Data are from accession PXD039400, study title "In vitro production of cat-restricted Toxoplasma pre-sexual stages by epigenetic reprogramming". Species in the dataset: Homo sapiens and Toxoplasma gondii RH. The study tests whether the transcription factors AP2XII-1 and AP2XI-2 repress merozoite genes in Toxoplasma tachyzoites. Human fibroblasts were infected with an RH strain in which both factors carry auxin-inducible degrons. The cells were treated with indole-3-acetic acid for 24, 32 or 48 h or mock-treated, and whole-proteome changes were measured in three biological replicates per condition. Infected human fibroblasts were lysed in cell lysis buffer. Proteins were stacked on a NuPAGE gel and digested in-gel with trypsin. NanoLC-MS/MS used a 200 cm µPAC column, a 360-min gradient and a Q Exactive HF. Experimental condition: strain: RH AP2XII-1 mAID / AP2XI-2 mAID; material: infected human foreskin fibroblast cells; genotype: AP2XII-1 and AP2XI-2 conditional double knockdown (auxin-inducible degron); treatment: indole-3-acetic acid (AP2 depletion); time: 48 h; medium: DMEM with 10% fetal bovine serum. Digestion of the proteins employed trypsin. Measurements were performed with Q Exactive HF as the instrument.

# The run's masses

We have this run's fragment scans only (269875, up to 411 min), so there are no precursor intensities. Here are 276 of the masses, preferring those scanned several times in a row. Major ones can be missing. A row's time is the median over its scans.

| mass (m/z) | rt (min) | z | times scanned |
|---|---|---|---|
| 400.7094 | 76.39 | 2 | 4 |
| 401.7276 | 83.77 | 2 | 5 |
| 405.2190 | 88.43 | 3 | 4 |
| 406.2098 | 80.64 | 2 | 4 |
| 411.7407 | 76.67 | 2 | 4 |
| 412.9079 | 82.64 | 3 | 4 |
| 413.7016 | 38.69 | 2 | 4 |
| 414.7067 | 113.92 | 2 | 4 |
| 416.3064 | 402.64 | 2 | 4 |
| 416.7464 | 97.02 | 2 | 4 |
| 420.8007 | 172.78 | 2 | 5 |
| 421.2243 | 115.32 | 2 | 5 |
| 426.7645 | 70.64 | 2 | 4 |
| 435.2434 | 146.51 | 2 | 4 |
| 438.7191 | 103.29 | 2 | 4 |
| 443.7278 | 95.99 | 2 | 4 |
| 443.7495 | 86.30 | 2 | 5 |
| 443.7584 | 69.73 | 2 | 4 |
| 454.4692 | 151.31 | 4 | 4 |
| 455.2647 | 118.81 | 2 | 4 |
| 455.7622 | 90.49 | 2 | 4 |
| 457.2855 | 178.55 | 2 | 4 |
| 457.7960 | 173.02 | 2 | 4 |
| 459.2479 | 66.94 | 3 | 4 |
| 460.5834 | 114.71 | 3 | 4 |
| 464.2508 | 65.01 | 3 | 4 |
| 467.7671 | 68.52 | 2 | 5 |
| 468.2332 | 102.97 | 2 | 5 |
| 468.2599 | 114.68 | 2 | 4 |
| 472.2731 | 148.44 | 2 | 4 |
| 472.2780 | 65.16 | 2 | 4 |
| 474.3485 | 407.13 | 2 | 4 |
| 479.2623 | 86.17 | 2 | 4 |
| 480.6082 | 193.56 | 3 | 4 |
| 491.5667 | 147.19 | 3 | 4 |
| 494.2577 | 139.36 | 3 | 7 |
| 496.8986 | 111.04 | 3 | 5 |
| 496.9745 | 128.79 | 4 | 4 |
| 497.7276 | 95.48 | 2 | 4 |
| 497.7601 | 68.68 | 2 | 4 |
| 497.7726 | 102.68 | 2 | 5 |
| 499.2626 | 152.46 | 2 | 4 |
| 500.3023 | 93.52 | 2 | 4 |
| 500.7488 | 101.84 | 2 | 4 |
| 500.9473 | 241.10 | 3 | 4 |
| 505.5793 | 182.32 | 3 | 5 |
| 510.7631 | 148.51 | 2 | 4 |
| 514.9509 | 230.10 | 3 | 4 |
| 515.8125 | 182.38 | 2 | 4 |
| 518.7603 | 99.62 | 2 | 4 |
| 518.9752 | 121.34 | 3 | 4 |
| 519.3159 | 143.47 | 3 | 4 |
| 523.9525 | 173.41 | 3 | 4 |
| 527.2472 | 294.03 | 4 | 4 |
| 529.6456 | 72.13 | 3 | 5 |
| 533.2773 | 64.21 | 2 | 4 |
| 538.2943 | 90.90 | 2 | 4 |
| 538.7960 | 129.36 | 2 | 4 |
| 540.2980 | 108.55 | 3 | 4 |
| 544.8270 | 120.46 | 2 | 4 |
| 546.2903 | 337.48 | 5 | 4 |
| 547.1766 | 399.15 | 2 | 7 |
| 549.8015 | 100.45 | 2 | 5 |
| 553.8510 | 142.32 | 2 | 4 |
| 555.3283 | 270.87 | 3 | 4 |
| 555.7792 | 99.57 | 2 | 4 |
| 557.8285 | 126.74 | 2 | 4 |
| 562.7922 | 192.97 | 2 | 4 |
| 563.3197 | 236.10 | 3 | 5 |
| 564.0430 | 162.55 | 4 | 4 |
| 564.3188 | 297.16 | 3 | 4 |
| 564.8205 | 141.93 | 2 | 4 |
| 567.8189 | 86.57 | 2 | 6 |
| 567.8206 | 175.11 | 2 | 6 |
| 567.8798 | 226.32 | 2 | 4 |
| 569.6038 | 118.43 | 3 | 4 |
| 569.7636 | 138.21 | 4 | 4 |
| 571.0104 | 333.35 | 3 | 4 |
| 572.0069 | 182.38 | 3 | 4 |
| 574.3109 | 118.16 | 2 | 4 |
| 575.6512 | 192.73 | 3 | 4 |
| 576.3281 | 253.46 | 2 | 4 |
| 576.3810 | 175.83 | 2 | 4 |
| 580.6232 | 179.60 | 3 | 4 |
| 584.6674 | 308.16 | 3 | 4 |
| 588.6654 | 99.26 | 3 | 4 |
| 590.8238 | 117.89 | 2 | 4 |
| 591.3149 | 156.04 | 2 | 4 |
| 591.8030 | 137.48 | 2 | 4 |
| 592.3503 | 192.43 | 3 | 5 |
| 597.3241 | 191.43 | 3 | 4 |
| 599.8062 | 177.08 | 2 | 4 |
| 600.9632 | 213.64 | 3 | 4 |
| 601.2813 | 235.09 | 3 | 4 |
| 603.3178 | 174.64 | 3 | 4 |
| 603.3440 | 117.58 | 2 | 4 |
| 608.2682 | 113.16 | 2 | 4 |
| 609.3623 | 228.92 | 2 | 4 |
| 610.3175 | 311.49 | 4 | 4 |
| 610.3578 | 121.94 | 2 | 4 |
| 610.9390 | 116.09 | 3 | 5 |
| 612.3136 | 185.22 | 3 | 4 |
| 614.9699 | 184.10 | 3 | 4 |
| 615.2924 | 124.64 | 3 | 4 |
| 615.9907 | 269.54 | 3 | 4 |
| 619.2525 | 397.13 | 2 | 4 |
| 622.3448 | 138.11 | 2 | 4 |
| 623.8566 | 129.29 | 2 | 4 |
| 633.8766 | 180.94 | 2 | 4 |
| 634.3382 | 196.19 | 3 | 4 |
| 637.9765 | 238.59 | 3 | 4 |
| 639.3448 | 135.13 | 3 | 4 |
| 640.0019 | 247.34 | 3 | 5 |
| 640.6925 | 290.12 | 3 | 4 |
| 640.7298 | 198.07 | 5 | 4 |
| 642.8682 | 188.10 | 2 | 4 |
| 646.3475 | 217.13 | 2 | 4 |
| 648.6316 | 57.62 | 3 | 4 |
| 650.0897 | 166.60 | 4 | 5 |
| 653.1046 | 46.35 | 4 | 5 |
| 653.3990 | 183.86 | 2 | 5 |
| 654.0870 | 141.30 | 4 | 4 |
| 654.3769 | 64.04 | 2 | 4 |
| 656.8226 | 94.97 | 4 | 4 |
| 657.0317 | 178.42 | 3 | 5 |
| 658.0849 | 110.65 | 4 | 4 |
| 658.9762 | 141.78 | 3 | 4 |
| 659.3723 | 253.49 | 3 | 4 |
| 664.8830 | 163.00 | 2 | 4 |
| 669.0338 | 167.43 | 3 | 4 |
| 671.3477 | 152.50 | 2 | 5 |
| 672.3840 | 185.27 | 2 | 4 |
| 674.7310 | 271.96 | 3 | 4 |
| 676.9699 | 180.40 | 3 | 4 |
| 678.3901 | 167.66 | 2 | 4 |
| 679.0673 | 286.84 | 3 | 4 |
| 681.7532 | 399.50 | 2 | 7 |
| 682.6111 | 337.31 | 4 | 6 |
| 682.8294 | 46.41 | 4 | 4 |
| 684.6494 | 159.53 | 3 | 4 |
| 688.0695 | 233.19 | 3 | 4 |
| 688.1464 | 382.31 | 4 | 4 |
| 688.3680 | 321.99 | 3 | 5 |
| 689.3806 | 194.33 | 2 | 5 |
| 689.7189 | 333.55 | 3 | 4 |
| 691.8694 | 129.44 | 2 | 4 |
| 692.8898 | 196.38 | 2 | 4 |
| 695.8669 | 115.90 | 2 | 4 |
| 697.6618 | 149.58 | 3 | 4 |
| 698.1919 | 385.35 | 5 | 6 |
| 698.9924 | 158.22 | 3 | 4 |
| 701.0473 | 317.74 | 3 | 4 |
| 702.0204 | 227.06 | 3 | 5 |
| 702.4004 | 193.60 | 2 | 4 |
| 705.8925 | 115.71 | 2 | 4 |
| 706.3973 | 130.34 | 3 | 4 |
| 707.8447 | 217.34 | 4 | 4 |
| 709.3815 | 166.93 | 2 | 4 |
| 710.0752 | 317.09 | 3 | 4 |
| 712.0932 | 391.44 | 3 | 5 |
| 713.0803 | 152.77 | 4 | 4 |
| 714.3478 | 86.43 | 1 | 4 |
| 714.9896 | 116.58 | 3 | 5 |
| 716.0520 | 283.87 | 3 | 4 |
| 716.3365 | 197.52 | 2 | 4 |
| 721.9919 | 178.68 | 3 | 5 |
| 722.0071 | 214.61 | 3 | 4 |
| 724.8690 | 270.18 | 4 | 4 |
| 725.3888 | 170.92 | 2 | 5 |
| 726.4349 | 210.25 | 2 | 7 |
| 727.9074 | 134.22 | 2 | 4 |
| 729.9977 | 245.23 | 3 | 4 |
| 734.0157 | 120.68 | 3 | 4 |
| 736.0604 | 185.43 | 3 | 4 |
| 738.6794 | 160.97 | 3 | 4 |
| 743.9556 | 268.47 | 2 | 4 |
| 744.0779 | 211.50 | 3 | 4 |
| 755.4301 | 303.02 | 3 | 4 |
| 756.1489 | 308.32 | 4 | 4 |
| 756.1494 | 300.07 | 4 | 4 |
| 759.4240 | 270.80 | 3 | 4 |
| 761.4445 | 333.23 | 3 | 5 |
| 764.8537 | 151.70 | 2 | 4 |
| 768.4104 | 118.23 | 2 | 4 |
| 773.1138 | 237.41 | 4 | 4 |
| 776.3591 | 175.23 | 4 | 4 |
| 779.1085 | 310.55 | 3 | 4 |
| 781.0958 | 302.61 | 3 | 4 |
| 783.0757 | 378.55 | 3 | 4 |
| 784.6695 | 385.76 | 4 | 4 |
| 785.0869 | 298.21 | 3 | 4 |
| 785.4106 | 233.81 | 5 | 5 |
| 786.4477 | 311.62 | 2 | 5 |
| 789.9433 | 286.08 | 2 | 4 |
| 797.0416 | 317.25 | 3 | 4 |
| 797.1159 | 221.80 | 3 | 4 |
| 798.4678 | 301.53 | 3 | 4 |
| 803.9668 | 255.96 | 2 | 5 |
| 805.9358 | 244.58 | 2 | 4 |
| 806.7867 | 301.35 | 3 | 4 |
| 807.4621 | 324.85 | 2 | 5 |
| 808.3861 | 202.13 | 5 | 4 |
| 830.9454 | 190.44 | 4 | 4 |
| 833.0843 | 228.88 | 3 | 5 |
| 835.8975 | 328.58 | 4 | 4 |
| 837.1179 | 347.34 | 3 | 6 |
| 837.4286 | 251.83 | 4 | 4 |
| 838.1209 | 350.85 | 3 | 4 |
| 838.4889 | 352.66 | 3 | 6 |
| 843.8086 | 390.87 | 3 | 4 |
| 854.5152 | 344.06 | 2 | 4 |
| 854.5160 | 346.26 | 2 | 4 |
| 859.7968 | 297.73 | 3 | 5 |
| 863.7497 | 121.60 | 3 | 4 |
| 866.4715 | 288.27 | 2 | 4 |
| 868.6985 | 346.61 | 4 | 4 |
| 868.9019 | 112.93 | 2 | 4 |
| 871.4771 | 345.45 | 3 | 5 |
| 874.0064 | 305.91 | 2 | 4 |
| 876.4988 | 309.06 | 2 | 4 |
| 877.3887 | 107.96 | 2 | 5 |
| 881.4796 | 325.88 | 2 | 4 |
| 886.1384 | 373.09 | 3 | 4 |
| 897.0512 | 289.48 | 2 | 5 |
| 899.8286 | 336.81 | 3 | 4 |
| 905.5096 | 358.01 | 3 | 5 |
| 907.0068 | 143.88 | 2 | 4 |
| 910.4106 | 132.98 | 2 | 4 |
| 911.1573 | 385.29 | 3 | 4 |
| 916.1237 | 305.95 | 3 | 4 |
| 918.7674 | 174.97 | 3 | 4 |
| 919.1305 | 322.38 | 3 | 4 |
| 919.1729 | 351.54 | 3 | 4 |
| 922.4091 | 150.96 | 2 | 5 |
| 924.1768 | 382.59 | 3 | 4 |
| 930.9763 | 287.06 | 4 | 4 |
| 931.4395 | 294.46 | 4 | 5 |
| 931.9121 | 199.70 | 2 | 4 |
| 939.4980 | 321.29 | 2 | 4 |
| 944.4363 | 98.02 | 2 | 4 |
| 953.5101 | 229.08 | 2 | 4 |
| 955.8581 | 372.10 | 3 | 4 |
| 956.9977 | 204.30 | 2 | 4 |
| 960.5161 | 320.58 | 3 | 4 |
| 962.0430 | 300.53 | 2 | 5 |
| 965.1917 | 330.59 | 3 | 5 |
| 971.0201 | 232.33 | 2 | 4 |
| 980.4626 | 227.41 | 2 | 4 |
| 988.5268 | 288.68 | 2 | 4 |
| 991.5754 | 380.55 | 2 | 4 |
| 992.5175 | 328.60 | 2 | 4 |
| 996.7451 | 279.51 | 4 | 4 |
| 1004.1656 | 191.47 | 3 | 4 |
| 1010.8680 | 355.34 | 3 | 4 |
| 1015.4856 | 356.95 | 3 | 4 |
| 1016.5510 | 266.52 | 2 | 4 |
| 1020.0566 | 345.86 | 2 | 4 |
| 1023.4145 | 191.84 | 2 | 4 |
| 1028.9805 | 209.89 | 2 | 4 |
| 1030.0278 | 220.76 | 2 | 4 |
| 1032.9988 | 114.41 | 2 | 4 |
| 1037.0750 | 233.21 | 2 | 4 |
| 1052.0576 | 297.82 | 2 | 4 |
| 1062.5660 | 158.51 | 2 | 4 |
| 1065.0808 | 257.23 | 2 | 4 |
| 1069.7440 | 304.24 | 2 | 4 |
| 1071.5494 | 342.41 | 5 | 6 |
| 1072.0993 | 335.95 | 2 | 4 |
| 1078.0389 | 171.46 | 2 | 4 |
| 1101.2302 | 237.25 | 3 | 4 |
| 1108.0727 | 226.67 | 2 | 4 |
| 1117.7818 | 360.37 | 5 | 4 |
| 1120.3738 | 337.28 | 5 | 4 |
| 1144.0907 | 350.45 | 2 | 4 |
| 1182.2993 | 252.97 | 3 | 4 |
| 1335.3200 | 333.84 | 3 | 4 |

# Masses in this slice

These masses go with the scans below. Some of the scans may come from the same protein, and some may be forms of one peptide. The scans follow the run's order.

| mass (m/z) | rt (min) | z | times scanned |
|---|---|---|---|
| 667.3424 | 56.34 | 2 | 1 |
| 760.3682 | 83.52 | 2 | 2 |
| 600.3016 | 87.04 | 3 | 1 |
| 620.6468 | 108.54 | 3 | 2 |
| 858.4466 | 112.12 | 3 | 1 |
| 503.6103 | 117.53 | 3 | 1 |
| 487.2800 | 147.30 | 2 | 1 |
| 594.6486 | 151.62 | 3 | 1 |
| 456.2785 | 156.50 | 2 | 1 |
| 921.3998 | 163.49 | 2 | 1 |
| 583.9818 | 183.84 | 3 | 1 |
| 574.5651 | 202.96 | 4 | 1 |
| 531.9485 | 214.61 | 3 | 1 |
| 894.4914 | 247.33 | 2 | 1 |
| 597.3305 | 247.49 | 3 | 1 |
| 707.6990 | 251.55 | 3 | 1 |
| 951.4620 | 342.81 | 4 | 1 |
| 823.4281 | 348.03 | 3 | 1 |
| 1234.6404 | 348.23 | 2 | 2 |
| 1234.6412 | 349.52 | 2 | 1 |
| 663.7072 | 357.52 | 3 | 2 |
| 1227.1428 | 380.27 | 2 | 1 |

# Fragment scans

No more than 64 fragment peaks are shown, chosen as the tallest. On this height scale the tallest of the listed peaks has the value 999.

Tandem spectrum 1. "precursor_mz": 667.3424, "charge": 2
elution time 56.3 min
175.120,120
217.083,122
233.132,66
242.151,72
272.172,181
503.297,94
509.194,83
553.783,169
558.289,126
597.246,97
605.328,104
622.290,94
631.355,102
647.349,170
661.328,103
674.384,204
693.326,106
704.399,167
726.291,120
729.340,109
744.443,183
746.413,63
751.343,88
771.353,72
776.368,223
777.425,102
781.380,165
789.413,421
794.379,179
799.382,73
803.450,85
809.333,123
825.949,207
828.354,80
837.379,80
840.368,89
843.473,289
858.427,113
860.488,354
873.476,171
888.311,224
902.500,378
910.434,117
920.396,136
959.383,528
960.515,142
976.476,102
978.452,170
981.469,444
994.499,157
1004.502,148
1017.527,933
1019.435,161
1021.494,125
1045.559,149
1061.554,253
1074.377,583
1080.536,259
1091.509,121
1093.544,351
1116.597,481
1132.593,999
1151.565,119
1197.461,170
Peptide candidates: {"SEVDLDEEIKR isolated at M+1": 0.99}
Source protein: Nuclear associated protein, putative (BN1205_091630, B6KFA1, Toxoplasma gondii)
What each peak is: [(175.120, "y1"), (217.083, "b2"), (674.384, "y5"), (789.413, "y6"), (902.500, "y7"), (1017.527, "y8"), (1116.597, "y9")]

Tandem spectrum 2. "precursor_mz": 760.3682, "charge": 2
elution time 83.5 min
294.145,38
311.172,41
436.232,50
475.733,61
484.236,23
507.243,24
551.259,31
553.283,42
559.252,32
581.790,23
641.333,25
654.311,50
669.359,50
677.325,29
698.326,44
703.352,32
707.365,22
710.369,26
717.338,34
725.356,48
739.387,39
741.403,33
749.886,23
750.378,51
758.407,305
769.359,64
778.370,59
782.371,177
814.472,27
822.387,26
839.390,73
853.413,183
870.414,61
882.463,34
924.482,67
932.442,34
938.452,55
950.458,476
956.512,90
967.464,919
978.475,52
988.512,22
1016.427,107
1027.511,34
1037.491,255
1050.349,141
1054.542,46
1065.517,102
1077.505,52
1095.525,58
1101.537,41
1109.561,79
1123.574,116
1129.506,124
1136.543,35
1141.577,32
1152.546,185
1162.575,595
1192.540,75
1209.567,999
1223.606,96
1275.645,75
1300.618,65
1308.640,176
Peptide candidates: {"NPVGGQPTAFDFNR": 0.99}
Source protein: Nuclear associated protein, putative (BN1205_091630, B6KFA1, Toxoplasma gondii)
What each peak is: [(294.145, "b3-NH3"), (311.172, "b3"), (436.232, "y3"), (484.236, "y8++"), (551.259, "y4"), (698.326, "y5"), (703.352, "y13++"), (769.359, "y6"), (870.414, "y7"), (967.464, "y8"), (1077.505, "y9-H2O"), (1095.525, "y9"), (1152.546, "y10"), (1192.540, "y11-NH3"), (1209.567, "y11"), (1308.640, "y12")]
Probable second peptide in the scan: SKNPEIVNTASVSPAGAFDASSK (3+), giving y5 507.243, y6 654.311, b6 669.359, y8 782.371, y9 853.413, y10 950.458, y11 1037.491

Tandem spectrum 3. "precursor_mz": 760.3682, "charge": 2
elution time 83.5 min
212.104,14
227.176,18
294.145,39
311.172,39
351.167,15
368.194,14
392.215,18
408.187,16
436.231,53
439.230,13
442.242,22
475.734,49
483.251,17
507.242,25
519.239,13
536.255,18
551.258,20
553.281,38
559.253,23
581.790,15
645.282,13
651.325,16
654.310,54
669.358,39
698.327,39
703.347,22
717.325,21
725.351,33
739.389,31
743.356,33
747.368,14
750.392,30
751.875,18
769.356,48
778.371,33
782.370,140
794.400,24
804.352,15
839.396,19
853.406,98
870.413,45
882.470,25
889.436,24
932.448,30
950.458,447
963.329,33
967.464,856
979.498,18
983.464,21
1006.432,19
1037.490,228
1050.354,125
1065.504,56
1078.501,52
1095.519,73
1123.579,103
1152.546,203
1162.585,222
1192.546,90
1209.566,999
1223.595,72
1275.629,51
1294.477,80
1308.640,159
The same precursor as scan 2 and at about the same time. The peaks in common include scan 2's y5, y7, y8, y9, y10, y11, y12 and y13++.
Peptide candidates: {"NPVGGQPTAFDFNR": 0.99}
Source protein: Nuclear associated protein, putative (BN1205_091630, B6KFA1, Toxoplasma gondii)
What each peak is: [(212.104, "b2"), (294.145, "b3-NH3"), (311.172, "b3"), (351.167, "b4-NH3"), (368.194, "b4"), (408.187, "b5-NH3"), (436.231, "y3"), (439.230, "internal PVGGQ"), (551.258, "y4"), (698.327, "y5"), (703.347, "y13++"), (870.413, "y7"), (967.464, "y8"), (1078.501, "y9-NH3"), (1095.519, "y9"), (1152.546, "y10"), (1192.546, "y11-NH3"), (1209.566, "y11"), (1308.640, "y12")]
Probable second peptide in the scan: SKNPEIVNTASVSPAGAFDASSK (3+), giving y4 392.215, y5 507.242, y6 654.310, b6 669.358, y7 725.351, y8 782.370, y9 853.406, b8 882.470, y10 950.458, y11 1037.490, y13 1223.595

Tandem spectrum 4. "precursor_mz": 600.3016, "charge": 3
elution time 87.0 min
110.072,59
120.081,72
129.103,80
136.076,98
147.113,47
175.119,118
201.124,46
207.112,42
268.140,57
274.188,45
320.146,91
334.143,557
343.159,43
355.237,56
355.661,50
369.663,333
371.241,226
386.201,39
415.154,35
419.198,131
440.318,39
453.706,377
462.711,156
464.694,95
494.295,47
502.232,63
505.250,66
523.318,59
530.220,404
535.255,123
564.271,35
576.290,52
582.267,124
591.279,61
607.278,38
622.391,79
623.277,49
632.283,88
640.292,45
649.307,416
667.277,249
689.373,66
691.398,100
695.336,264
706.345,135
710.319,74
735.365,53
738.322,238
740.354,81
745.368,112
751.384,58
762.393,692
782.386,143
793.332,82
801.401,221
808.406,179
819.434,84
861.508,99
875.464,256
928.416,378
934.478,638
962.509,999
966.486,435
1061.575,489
Peptide candidates: {"RDEEHAVSIINSLC[Carbamidomethyl]R": 0.99}
Source protein: Nuclear associated protein, putative (BN1205_091630, B6KFA1, Toxoplasma gondii)
What each peak is: [(110.072, "H immonium"), (175.119, "y1"), (201.124, "internal SI"), (268.140, "y4++"), (334.143, "b5++"), (369.663, "b6++"), (419.198, "b7++"), (453.706, "b8-H2O++"), (462.711, "b8++"), (530.220, "b4"), (632.283, "y5-NH3"), (649.307, "y5"), (667.277, "b5"), (710.319, "a6"), (738.322, "b6"), (745.368, "y6-NH3"), (762.393, "y6"), (875.464, "y7"), (962.509, "y8"), (1061.575, "y9")]

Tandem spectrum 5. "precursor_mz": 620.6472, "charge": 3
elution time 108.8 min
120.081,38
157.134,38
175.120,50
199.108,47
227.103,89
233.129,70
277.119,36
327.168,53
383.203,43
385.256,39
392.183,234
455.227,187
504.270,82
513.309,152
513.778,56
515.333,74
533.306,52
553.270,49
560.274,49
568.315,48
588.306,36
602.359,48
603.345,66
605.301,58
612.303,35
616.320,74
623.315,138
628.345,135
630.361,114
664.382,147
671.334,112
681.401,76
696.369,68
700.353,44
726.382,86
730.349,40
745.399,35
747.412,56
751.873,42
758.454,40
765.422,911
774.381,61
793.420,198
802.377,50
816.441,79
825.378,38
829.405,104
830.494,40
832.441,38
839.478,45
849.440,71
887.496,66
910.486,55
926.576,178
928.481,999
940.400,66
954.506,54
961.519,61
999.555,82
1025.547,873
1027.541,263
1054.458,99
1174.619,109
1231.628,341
Peptide candidates: {"AIQGMQGFVYHDQPLR": 0.99}
Source protein: RNA recognition motif-containing protein (BN1205_093860, B9PJK0, Toxoplasma gondii)
What each peak is: [(120.081, "F immonium"), (157.134, "a2"), (175.120, "y1"), (383.203, "y6++"), (385.256, "y3"), (513.309, "y4"), (616.320, "y10++"), (628.345, "y5"), (671.334, "y11-H2O++"), (774.381, "y13++"), (829.405, "y14-H2O++"), (928.481, "y7"), (1027.541, "y8"), (1174.619, "y9"), (1231.628, "y10")]

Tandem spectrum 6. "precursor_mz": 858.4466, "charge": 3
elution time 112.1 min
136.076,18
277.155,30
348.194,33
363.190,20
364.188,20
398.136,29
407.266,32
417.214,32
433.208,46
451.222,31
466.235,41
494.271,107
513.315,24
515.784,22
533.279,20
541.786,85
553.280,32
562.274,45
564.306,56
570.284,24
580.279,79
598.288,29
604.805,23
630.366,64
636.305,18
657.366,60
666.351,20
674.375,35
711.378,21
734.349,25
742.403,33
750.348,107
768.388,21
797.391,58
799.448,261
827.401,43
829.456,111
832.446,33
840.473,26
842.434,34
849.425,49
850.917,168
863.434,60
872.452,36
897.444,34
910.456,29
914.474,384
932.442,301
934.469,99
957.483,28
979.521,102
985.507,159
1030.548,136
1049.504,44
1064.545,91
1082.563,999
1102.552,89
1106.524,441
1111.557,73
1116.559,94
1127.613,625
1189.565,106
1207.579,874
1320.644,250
Peptide candidates: unknown

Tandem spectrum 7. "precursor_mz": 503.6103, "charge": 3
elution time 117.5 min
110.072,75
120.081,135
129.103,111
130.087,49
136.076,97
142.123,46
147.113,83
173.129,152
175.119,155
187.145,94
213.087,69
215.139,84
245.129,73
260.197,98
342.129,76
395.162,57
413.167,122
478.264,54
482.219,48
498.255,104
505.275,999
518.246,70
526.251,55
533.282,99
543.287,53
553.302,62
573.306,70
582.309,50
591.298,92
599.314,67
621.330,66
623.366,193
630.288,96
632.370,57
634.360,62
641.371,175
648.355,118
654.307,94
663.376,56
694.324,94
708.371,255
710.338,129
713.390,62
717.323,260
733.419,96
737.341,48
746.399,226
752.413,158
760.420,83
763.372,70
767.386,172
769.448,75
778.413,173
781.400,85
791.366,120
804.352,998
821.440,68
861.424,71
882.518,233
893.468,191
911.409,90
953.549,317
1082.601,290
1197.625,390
Peptide candidates: {"LTPDEALQHPFLK": 0.99}
Source protein: non-specific serine/threonine protein kinase (TGVEG_313180, A0A125YJJ7, Toxoplasma gondii)
What each peak is: [(110.072, "H immonium"), (120.081, "F immonium"), (129.103, "y1-H2O"), (130.087, "y1-NH3"), (147.113, "y1"), (187.145, "a2"), (215.139, "b2"), (260.197, "y2"), (342.129, "internal PDE"), (413.167, "internal PDEA"), (526.251, "internal PDEAL"), (533.282, "y9-NH3++"), (599.314, "y10++"), (641.371, "y5"), (654.307, "internal PDEALQ"), (752.413, "y6-NH3"), (769.448, "y6"), (882.518, "y7"), (953.549, "y8"), (1082.601, "y9"), (1197.625, "y10")]

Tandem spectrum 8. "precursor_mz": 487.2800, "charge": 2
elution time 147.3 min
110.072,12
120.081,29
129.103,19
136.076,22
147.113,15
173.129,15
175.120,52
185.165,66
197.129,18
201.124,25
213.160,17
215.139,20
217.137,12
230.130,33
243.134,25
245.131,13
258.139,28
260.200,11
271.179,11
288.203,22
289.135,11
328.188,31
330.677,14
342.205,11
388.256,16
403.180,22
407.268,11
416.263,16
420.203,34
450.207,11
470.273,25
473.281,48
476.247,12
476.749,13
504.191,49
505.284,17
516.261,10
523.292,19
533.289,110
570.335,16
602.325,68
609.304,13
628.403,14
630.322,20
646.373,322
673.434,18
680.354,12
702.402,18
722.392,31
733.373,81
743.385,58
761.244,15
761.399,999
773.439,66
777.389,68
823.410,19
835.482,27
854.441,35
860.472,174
Peptide candidates: {"LVDLLNMR": 0.99}
Source protein: Nuclear associated protein, putative (BN1205_091630, B6KFA1, Toxoplasma gondii)
What each peak is: [(175.120, "y1"), (185.165, "a2"), (213.160, "b2"), (289.135, "y2-NH3"), (328.188, "b3"), (342.205, "internal DLL"), (403.180, "y3-NH3"), (420.203, "y3"), (516.261, "y4-NH3"), (533.289, "y4"), (646.373, "y5"), (743.385, "y6-H2O"), (761.399, "y6"), (860.472, "y7")]

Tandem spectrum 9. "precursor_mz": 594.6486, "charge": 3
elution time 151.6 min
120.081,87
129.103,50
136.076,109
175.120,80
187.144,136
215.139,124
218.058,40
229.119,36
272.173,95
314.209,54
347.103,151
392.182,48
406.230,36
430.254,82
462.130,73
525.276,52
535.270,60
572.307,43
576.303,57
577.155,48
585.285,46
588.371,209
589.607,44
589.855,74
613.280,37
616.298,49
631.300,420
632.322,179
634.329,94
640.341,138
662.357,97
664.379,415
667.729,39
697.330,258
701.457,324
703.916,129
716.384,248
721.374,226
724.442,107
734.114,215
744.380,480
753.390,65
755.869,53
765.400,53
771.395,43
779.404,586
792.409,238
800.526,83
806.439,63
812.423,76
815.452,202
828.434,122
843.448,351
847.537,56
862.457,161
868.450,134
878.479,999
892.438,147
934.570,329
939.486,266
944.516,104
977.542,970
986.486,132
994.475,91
Peptide candidates: {"RGQAW[Dioxidation]IVFASVESATK": 0.85}
Source protein: RNA recognition motif-containing protein (BN1205_093860, B9PJK0, Toxoplasma gondii)
What each peak is: [(120.081, "F immonium"), (129.103, "y1-H2O"), (406.230, "y4"), (535.270, "y5"), (613.280, "b5-H2O"), (631.300, "b5"), (716.384, "a6"), (721.374, "y7"), (744.380, "b6"), (792.409, "y8"), (815.452, "a7"), (843.448, "b7"), (939.486, "y9")]

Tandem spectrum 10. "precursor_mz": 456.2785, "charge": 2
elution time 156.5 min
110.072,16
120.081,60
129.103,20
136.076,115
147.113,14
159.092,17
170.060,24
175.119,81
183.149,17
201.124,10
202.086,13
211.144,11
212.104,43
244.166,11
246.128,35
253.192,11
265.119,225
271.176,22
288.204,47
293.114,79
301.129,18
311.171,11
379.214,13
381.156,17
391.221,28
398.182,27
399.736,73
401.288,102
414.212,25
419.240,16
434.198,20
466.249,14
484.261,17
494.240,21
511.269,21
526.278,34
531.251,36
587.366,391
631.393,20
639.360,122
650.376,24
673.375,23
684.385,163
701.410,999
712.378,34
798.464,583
Peptide candidates: {"LPNWLLR": 0.99}
Source protein: Nuclear associated protein, putative (BN1205_091630, B6KFA1, Toxoplasma gondii)
What each peak is: [(159.092, "W immonium"), (175.119, "y1"), (183.149, "a2"), (211.144, "b2"), (212.104, "internal PN"), (271.176, "y2-NH3"), (288.204, "y2"), (301.129, "internal NW"), (391.221, "y6-NH3++"), (398.182, "internal PNW"), (399.736, "y6++"), (401.288, "y3"), (414.212, "internal NWL"), (494.240, "b4-NH3"), (511.269, "b4"), (587.366, "y4"), (684.385, "y5-NH3"), (701.410, "y5"), (798.464, "y6")]

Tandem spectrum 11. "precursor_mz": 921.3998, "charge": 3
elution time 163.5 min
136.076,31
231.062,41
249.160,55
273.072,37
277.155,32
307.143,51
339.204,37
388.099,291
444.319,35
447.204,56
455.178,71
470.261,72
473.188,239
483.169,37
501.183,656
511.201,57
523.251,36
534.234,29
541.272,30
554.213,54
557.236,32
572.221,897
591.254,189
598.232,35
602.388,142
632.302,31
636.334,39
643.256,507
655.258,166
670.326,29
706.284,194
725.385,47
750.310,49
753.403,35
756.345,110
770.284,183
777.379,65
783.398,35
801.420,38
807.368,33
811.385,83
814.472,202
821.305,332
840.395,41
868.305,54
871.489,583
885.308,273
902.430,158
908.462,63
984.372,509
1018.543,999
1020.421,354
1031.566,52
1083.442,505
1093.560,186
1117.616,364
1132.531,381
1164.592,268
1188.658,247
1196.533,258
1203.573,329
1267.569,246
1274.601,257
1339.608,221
Peptide candidates: {"QQGEEEAEDTEAELAEDVGAADAEQK": 0.25}
Source protein: Transmembrane protein (TGRH88_034850, A0A7J6K7U9, Toxoplasma gondii), if the peptide is right
What each peak is: [(554.213, "b5-H2O"), (572.221, "b5"), (1132.531, "y11"), (1203.573, "y12")]

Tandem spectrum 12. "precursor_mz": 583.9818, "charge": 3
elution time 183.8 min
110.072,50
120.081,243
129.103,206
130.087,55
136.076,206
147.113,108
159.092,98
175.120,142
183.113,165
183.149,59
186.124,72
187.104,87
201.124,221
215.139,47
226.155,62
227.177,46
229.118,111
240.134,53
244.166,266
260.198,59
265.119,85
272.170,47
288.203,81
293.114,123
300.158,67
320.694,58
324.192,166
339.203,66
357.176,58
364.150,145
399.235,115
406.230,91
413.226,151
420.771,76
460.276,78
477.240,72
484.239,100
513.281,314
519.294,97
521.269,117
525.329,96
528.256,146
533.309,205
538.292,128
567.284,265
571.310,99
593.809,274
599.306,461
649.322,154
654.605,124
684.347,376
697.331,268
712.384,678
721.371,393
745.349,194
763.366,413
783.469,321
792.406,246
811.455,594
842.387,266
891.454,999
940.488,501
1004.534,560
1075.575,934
Against scan 9, the neutral mass is about 32.00 Da lighter. Recurring here: that scan's y4, y7 and y8. Moved by the same mass: scan 9's b5 to 599.306, b6 to 712.384, b7 to 811.455.
Peptide candidates: {"RGQAWIVFASVESATK": 0.99}
Source protein: RNA recognition motif-containing protein (BN1205_093860, B9PJK0, Toxoplasma gondii)
What each peak is: [(120.081, "F immonium"), (129.103, "y1-H2O"), (130.087, "y1-NH3"), (147.113, "y1"), (159.092, "W immonium"), (300.158, "b5++"), (406.230, "y4"), (413.226, "b4"), (571.310, "a5"), (599.306, "b5"), (712.384, "b6"), (721.371, "y7"), (783.469, "a7"), (792.406, "y8"), (811.455, "b7")]
Probable second peptide in the scan: EVGVYEALKDDSWLK (3+), giving b2 229.118, y2 260.198, y4 533.309, y6 763.366, y7 891.454, y9 1075.575

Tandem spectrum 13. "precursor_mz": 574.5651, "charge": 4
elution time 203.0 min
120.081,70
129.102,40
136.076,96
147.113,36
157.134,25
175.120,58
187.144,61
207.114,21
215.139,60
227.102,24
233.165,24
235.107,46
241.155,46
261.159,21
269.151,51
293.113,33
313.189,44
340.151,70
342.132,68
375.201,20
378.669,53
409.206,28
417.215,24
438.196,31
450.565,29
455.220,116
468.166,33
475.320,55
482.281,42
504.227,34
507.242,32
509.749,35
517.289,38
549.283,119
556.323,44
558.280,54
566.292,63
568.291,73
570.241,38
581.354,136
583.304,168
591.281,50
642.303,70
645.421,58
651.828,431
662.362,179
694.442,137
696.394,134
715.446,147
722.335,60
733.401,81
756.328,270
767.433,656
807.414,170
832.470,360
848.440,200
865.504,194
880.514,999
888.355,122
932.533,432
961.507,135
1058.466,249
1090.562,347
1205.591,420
Peptide candidates: {"KPELDLALLPDEIDEETVKK": 0.99}
Source protein: Nuclear associated protein, putative (BN1205_091630, B6KFA1, Toxoplasma gondii)
What each peak is: [(129.102, "y1-H2O"), (147.113, "y1"), (227.102, "internal PE"), (342.132, "internal PDE"), (475.320, "y4"), (566.292, "b5-NH3"), (570.241, "internal PDEID"), (583.304, "b5"), (651.828, "y11++"), (696.394, "b6"), (733.401, "y6"), (767.433, "b7"), (848.440, "y7"), (880.514, "b8"), (961.507, "y8"), (1090.562, "y9"), (1205.591, "y10")]

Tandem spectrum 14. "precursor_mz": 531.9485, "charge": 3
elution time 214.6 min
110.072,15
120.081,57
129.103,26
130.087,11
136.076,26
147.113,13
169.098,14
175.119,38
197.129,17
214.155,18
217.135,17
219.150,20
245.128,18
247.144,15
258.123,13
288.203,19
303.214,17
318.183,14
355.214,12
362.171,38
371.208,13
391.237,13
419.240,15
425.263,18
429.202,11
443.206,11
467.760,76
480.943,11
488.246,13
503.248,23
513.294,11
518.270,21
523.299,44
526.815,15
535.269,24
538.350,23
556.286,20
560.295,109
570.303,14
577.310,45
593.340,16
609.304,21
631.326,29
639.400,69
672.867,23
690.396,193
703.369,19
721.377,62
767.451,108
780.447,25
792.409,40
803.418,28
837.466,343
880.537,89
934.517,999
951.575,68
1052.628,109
Against scan 12, this peptide measures about 156.10 Da lighter. Shared peaks include scan 12's y1, y7 and y8. Shifted by that mass: that scan's b5 to 443.206 (b4 here), b6 to 556.286 (b5 here).
Peptide candidates: {"GQAWIVFASVESATK": 0.90}
Source protein: RNA recognition motif-containing protein (BN1205_093860, B9PJK0, Toxoplasma gondii)
What each peak is: [(120.081, "F immonium"), (129.103, "y1-H2O"), (130.087, "y1-NH3"), (147.113, "y1"), (443.206, "b4"), (535.269, "y5"), (556.286, "b5"), (703.369, "y7-H2O"), (721.377, "y7"), (792.409, "y8")]

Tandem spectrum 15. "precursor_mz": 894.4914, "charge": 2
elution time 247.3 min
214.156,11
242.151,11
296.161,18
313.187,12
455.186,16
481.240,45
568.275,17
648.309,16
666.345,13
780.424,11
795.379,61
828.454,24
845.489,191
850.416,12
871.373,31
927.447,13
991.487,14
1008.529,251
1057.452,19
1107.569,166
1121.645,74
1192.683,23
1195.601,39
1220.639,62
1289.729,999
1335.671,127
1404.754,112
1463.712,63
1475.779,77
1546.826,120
Peptide candidates: {"QLAADPALYPLFIEAR": 0.99}
Source protein: Nuclear associated protein, putative (BN1205_091630, B6KFA1, Toxoplasma gondii)
What each peak is: [(214.156, "a2"), (242.151, "b2"), (296.161, "b3-NH3"), (313.187, "b3"), (481.240, "b5-H2O"), (780.424, "b8"), (828.454, "y7-NH3"), (845.489, "y7"), (1121.645, "y9"), (1192.683, "y10"), (1289.729, "y11"), (1404.754, "y12"), (1475.779, "y13"), (1546.826, "y14")]

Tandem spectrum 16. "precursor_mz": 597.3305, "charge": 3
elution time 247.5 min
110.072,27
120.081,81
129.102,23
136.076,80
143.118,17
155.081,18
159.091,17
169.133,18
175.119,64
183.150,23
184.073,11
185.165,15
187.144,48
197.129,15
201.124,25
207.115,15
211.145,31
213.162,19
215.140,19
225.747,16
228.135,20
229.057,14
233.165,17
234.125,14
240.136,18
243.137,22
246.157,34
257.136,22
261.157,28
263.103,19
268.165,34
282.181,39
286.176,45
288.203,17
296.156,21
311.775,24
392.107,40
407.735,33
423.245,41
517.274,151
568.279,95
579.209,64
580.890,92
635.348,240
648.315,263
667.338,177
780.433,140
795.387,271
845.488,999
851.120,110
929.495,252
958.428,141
Peptide candidates: {"QLAADPALYPLFIEAR isolated at M+2": 0.60}
Source protein: Nuclear associated protein, putative (BN1205_091630, B6KFA1, Toxoplasma gondii), if the peptide is right
What each peak is: [(120.081, "F immonium"), (136.076, "Y immonium"), (175.119, "y1"), (183.150, "internal PL-CO"), (211.145, "internal PL"), (246.157, "y2"), (282.181, "internal PAL"), (296.156, "b3-NH3"), (423.245, "y7++"), (635.348, "y5"), (667.338, "b7"), (780.433, "b8"), (845.488, "y7")]

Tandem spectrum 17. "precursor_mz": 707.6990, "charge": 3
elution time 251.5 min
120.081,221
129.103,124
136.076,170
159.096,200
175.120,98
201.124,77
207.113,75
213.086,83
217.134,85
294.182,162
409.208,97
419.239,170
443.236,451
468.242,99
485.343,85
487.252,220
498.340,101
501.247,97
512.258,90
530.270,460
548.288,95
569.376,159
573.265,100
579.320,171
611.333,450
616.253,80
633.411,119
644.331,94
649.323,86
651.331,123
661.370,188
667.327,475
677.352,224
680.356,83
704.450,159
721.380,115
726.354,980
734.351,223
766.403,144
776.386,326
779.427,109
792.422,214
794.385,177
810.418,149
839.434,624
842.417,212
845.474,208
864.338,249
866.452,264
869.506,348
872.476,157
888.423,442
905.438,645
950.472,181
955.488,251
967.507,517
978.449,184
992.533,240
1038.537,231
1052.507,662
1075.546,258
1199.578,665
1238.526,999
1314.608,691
Peptide candidates: {"LLELHDAYQAQIDAFFAR": 0.99}
Source protein: Nuclear associated protein, putative (BN1205_091630, B6KFA1, Toxoplasma gondii)
What each peak is: [(120.081, "F immonium"), (136.076, "Y immonium"), (175.120, "y1"), (611.333, "y5"), (721.380, "b6"), (726.354, "y6"), (792.422, "b7"), (839.434, "y7"), (950.472, "y8-NH3"), (955.488, "b8"), (967.507, "y8"), (1038.537, "y9")]

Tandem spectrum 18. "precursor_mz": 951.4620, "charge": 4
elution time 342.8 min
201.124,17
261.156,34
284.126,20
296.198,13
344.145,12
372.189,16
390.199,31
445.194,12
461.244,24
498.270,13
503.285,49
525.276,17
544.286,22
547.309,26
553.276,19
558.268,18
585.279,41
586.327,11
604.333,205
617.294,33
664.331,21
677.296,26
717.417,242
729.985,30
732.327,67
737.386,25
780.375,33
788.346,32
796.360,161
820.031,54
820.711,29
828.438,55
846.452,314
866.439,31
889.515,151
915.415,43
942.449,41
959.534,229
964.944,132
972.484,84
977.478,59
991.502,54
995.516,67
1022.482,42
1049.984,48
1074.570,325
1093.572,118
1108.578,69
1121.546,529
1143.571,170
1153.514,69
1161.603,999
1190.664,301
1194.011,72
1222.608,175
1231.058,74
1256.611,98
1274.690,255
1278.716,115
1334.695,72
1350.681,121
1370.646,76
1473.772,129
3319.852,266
Peptide candidates: {"LSIM[Oxidation]TSENHLNNSDKEVDEVDAALSDLEITLEGGK": 0.99}
Source protein: Fermitin family homolog 2 (FERMT2, Q96AC1, Homo sapiens)
What each peak is: [(201.124, "b2"), (261.156, "y3"), (296.198, "b3-H2O"), (344.145, "internal EVD"), (372.189, "y4-H2O"), (390.199, "y4"), (445.194, "internal SDLE"), (461.244, "b4"), (503.285, "y5"), (544.286, "b5-H2O"), (586.327, "y6-H2O"), (604.333, "y6"), (717.417, "y7"), (796.360, "b21+++"), (820.031, "b22+++"), (828.438, "y8-H2O"), (846.452, "y8"), (915.415, "b16++"), (959.534, "y9"), (964.944, "b17++"), (1022.482, "b18++"), (1074.570, "y10"), (1161.603, "y11"), (1256.611, "b11"), (1274.690, "y12"), (1370.646, "b12")]
Probable second peptide in the scan: SALSGHLETVILGLLKTPAQYDASELK (3+), giving y5 547.309, b6 553.276, b10 995.516, y10 1121.546, b13 1278.716

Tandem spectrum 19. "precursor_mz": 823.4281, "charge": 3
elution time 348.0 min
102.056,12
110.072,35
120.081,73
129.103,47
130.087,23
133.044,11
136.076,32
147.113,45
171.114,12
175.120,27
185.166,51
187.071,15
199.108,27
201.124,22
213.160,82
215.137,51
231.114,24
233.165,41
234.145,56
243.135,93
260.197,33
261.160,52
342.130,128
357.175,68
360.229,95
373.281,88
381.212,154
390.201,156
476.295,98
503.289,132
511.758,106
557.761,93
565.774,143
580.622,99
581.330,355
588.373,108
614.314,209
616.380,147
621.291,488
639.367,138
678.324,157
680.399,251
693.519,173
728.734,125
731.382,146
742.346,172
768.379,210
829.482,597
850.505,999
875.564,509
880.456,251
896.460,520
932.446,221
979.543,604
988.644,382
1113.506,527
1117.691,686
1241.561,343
Peptide candidates: {"VLFLENLPEDATM[Oxidation]EGLVSLFSK": 0.99}
Source protein: RNA recognition motif-containing protein (BN1205_093860, B9PJK0, Toxoplasma gondii)
What each peak is: [(102.056, "E immonium"), (120.081, "F immonium"), (129.103, "y1-H2O"), (130.087, "y1-NH3"), (147.113, "y1"), (185.166, "a2"), (213.160, "b2"), (234.145, "y2"), (342.130, "internal PED"), (357.175, "internal LEN"), (360.229, "b3"), (381.212, "y3"), (390.201, "internal FLE"), (503.289, "internal LFLE"), (581.330, "y5"), (614.314, "y11++"), (680.399, "y6"), (829.482, "b7"), (850.505, "y8"), (979.543, "y9")]

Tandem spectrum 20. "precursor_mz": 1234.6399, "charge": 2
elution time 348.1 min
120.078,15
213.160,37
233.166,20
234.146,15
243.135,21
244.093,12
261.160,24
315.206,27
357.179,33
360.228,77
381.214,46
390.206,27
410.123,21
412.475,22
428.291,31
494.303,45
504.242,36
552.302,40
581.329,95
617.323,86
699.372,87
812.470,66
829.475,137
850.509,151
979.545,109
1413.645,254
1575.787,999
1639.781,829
The same neutral mass as scan 19, in a different charge state and at about the same time. Shared peaks include that scan's b2, b3, b7, y2, y3, y5, y8 and y9.
Peptide candidates: {"VLFLENLPEDATM[Oxidation]EGLVSLFSK": 0.90}
Source protein: RNA recognition motif-containing protein (BN1205_093860, B9PJK0, Toxoplasma gondii)
What each peak is: [(120.078, "F immonium"), (213.160, "b2"), (233.166, "internal LF-CO"), (234.146, "y2"), (243.135, "internal LE"), (244.093, "internal EN"), (261.160, "internal LF"), (357.179, "internal LEN"), (360.228, "b3"), (381.214, "y3"), (390.206, "internal FLE"), (494.303, "y4"), (504.242, "internal FLEN"), (581.329, "y5"), (699.372, "b6-NH3"), (812.470, "b7-NH3"), (829.475, "b7"), (850.509, "y8"), (979.545, "y9"), (1575.787, "y15-CH4SO"), (1639.781, "y15")]

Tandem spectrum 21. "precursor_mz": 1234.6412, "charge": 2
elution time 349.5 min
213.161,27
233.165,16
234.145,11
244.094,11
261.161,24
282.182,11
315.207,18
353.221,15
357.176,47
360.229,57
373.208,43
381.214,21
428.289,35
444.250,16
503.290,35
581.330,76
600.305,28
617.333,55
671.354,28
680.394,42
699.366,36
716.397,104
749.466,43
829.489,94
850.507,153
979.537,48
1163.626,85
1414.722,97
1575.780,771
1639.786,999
Same precursor as scan 20. Shared peaks include that scan's b3, b7, y2, y3, y5, y8, y9 and y15.
Peptide candidates: {"VLFLENLPEDATM[Oxidation]EGLVSLFSK": 0.90}
Source protein: RNA recognition motif-containing protein (BN1205_093860, B9PJK0, Toxoplasma gondii)
What each peak is: [(213.161, "b2"), (233.165, "internal LF-CO"), (234.145, "y2"), (244.094, "internal EN"), (261.161, "internal LF"), (357.176, "internal LEN"), (360.229, "b3"), (381.214, "y3"), (503.290, "internal LFLE"), (581.330, "y5"), (680.394, "y6"), (699.366, "b6-NH3"), (716.397, "b6"), (829.489, "b7"), (850.507, "y8"), (979.537, "y9"), (1163.626, "y11-CH4SO"), (1639.786, "y15")]

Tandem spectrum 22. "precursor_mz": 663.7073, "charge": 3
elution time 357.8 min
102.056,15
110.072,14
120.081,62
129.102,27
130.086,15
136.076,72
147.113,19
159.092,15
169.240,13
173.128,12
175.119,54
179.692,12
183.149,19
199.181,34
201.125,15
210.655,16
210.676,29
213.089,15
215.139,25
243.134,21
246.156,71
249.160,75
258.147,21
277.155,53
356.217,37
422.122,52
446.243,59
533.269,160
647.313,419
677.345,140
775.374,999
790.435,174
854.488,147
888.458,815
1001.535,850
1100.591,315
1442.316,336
Peptide candidates: {"LYASEILVVLLQNSAEAR": 0.99}
Source protein: Nuclear associated protein, putative (BN1205_091630, B6KFA1, Toxoplasma gondii)
What each peak is: [(102.056, "E immonium"), (136.076, "Y immonium"), (175.119, "y1"), (215.139, "internal EI-CO"), (243.134, "internal EI"), (246.156, "y2"), (249.160, "a2"), (277.155, "b2"), (356.217, "internal EIL"), (446.243, "y4"), (533.269, "y5"), (647.313, "y6"), (677.345, "b6"), (775.374, "y7"), (790.435, "b7"), (888.458, "y8"), (1001.535, "y9"), (1100.591, "y10")]

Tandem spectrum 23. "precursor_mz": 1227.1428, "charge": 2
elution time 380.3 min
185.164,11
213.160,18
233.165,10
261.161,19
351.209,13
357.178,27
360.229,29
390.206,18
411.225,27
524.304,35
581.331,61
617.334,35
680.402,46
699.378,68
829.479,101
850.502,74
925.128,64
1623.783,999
Peptide candidates: {"VLFLENLPEDATMEGLVSLFSK isolated at M+1": 0.90}
Source protein: RNA recognition motif-containing protein (BN1205_093860, B9PJK0, Toxoplasma gondii)
What each peak is: [(185.164, "a2"), (213.160, "b2"), (233.165, "internal LF-CO"), (261.161, "internal LF"), (357.178, "internal LEN"), (360.229, "b3"), (390.206, "internal FLE"), (581.331, "y5"), (680.402, "y6"), (699.378, "b6-NH3"), (829.479, "b7"), (850.502, "y8"), (1623.783, "y15")]

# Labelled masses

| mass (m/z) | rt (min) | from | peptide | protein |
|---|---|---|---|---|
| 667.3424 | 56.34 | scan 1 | SEVDLDEEIKR isolated at M+1 | Nuclear associated protein, putative (B6KFA1) |
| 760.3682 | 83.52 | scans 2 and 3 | NPVGGQPTAFDFNR | Nuclear associated protein, putative (B6KFA1) |
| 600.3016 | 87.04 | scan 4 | RDEEHAVSIINSLC[Carbamidomethyl]R | Nuclear associated protein, putative (B6KFA1) |
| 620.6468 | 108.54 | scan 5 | AIQGMQGFVYHDQPLR | RNA recognition motif-containing protein (B9PJK0) |
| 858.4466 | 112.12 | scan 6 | not assigned | - |
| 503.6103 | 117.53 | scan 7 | LTPDEALQHPFLK | non-specific serine/threonine protein kinase (A0A125YJJ7) |
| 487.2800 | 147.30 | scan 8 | LVDLLNMR | Nuclear associated protein, putative (B6KFA1) |
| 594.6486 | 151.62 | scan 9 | RGQAW[Dioxidation]IVFASVESATK | RNA recognition motif-containing protein (B9PJK0) |
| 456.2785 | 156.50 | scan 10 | LPNWLLR | Nuclear associated protein, putative (B6KFA1) |
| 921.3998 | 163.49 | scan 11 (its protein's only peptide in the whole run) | QQGEEEAEDTEAELAEDVGAADAEQK (only a guess) | Transmembrane protein (A0A7J6K7U9), if the peptide is right (rests on one peptide) |
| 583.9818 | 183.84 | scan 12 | RGQAWIVFASVESATK | RNA recognition motif-containing protein (B9PJK0) |
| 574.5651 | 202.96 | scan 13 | KPELDLALLPDEIDEETVKK | Nuclear associated protein, putative (B6KFA1) |
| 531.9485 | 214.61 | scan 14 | GQAWIVFASVESATK | RNA recognition motif-containing protein (B9PJK0) |
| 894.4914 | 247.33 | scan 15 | QLAADPALYPLFIEAR | Nuclear associated protein, putative (B6KFA1) |
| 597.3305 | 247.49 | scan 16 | QLAADPALYPLFIEAR isolated at M+2 (uncertain) | Nuclear associated protein, putative (B6KFA1), if the peptide is right |
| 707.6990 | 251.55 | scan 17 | LLELHDAYQAQIDAFFAR | Nuclear associated protein, putative (B6KFA1) |
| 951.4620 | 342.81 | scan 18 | LSIM[Oxidation]TSENHLNNSDKEVDEVDAALSDLEITLEGGK | FERMT2 |
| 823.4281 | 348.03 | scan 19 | VLFLENLPEDATM[Oxidation]EGLVSLFSK | RNA recognition motif-containing protein (B9PJK0) |
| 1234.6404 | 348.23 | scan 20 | VLFLENLPEDATM[Oxidation]EGLVSLFSK | RNA recognition motif-containing protein (B9PJK0) |
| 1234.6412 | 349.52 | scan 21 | VLFLENLPEDATM[Oxidation]EGLVSLFSK | RNA recognition motif-containing protein (B9PJK0) |
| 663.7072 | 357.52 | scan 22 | LYASEILVVLLQNSAEAR | Nuclear associated protein, putative (B6KFA1) |
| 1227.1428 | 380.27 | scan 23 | VLFLENLPEDATMEGLVSLFSK isolated at M+1 | RNA recognition motif-containing protein (B9PJK0) |

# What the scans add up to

- Scans 1, 2, 3, 4, 8, 10, 13, 15, 17 and 22: 9 peptides of Nuclear associated protein, putative (BN1205_091630, B6KFA1, Toxoplasma gondii). These scans cover residues 39-58, 107-117, 120-135, 236-242, 246-277, 406-420, 445-462 and 520-527 of its 635 residues. Scan 16 may belong here too.
- Scans 5, 9, 12, 14, 19, 20, 21 and 23: 4 peptides of RNA recognition motif-containing protein (BN1205_093860, B9PJK0, Toxoplasma gondii). These scans cover residues 156-187 and 314-335 of its 385 residues.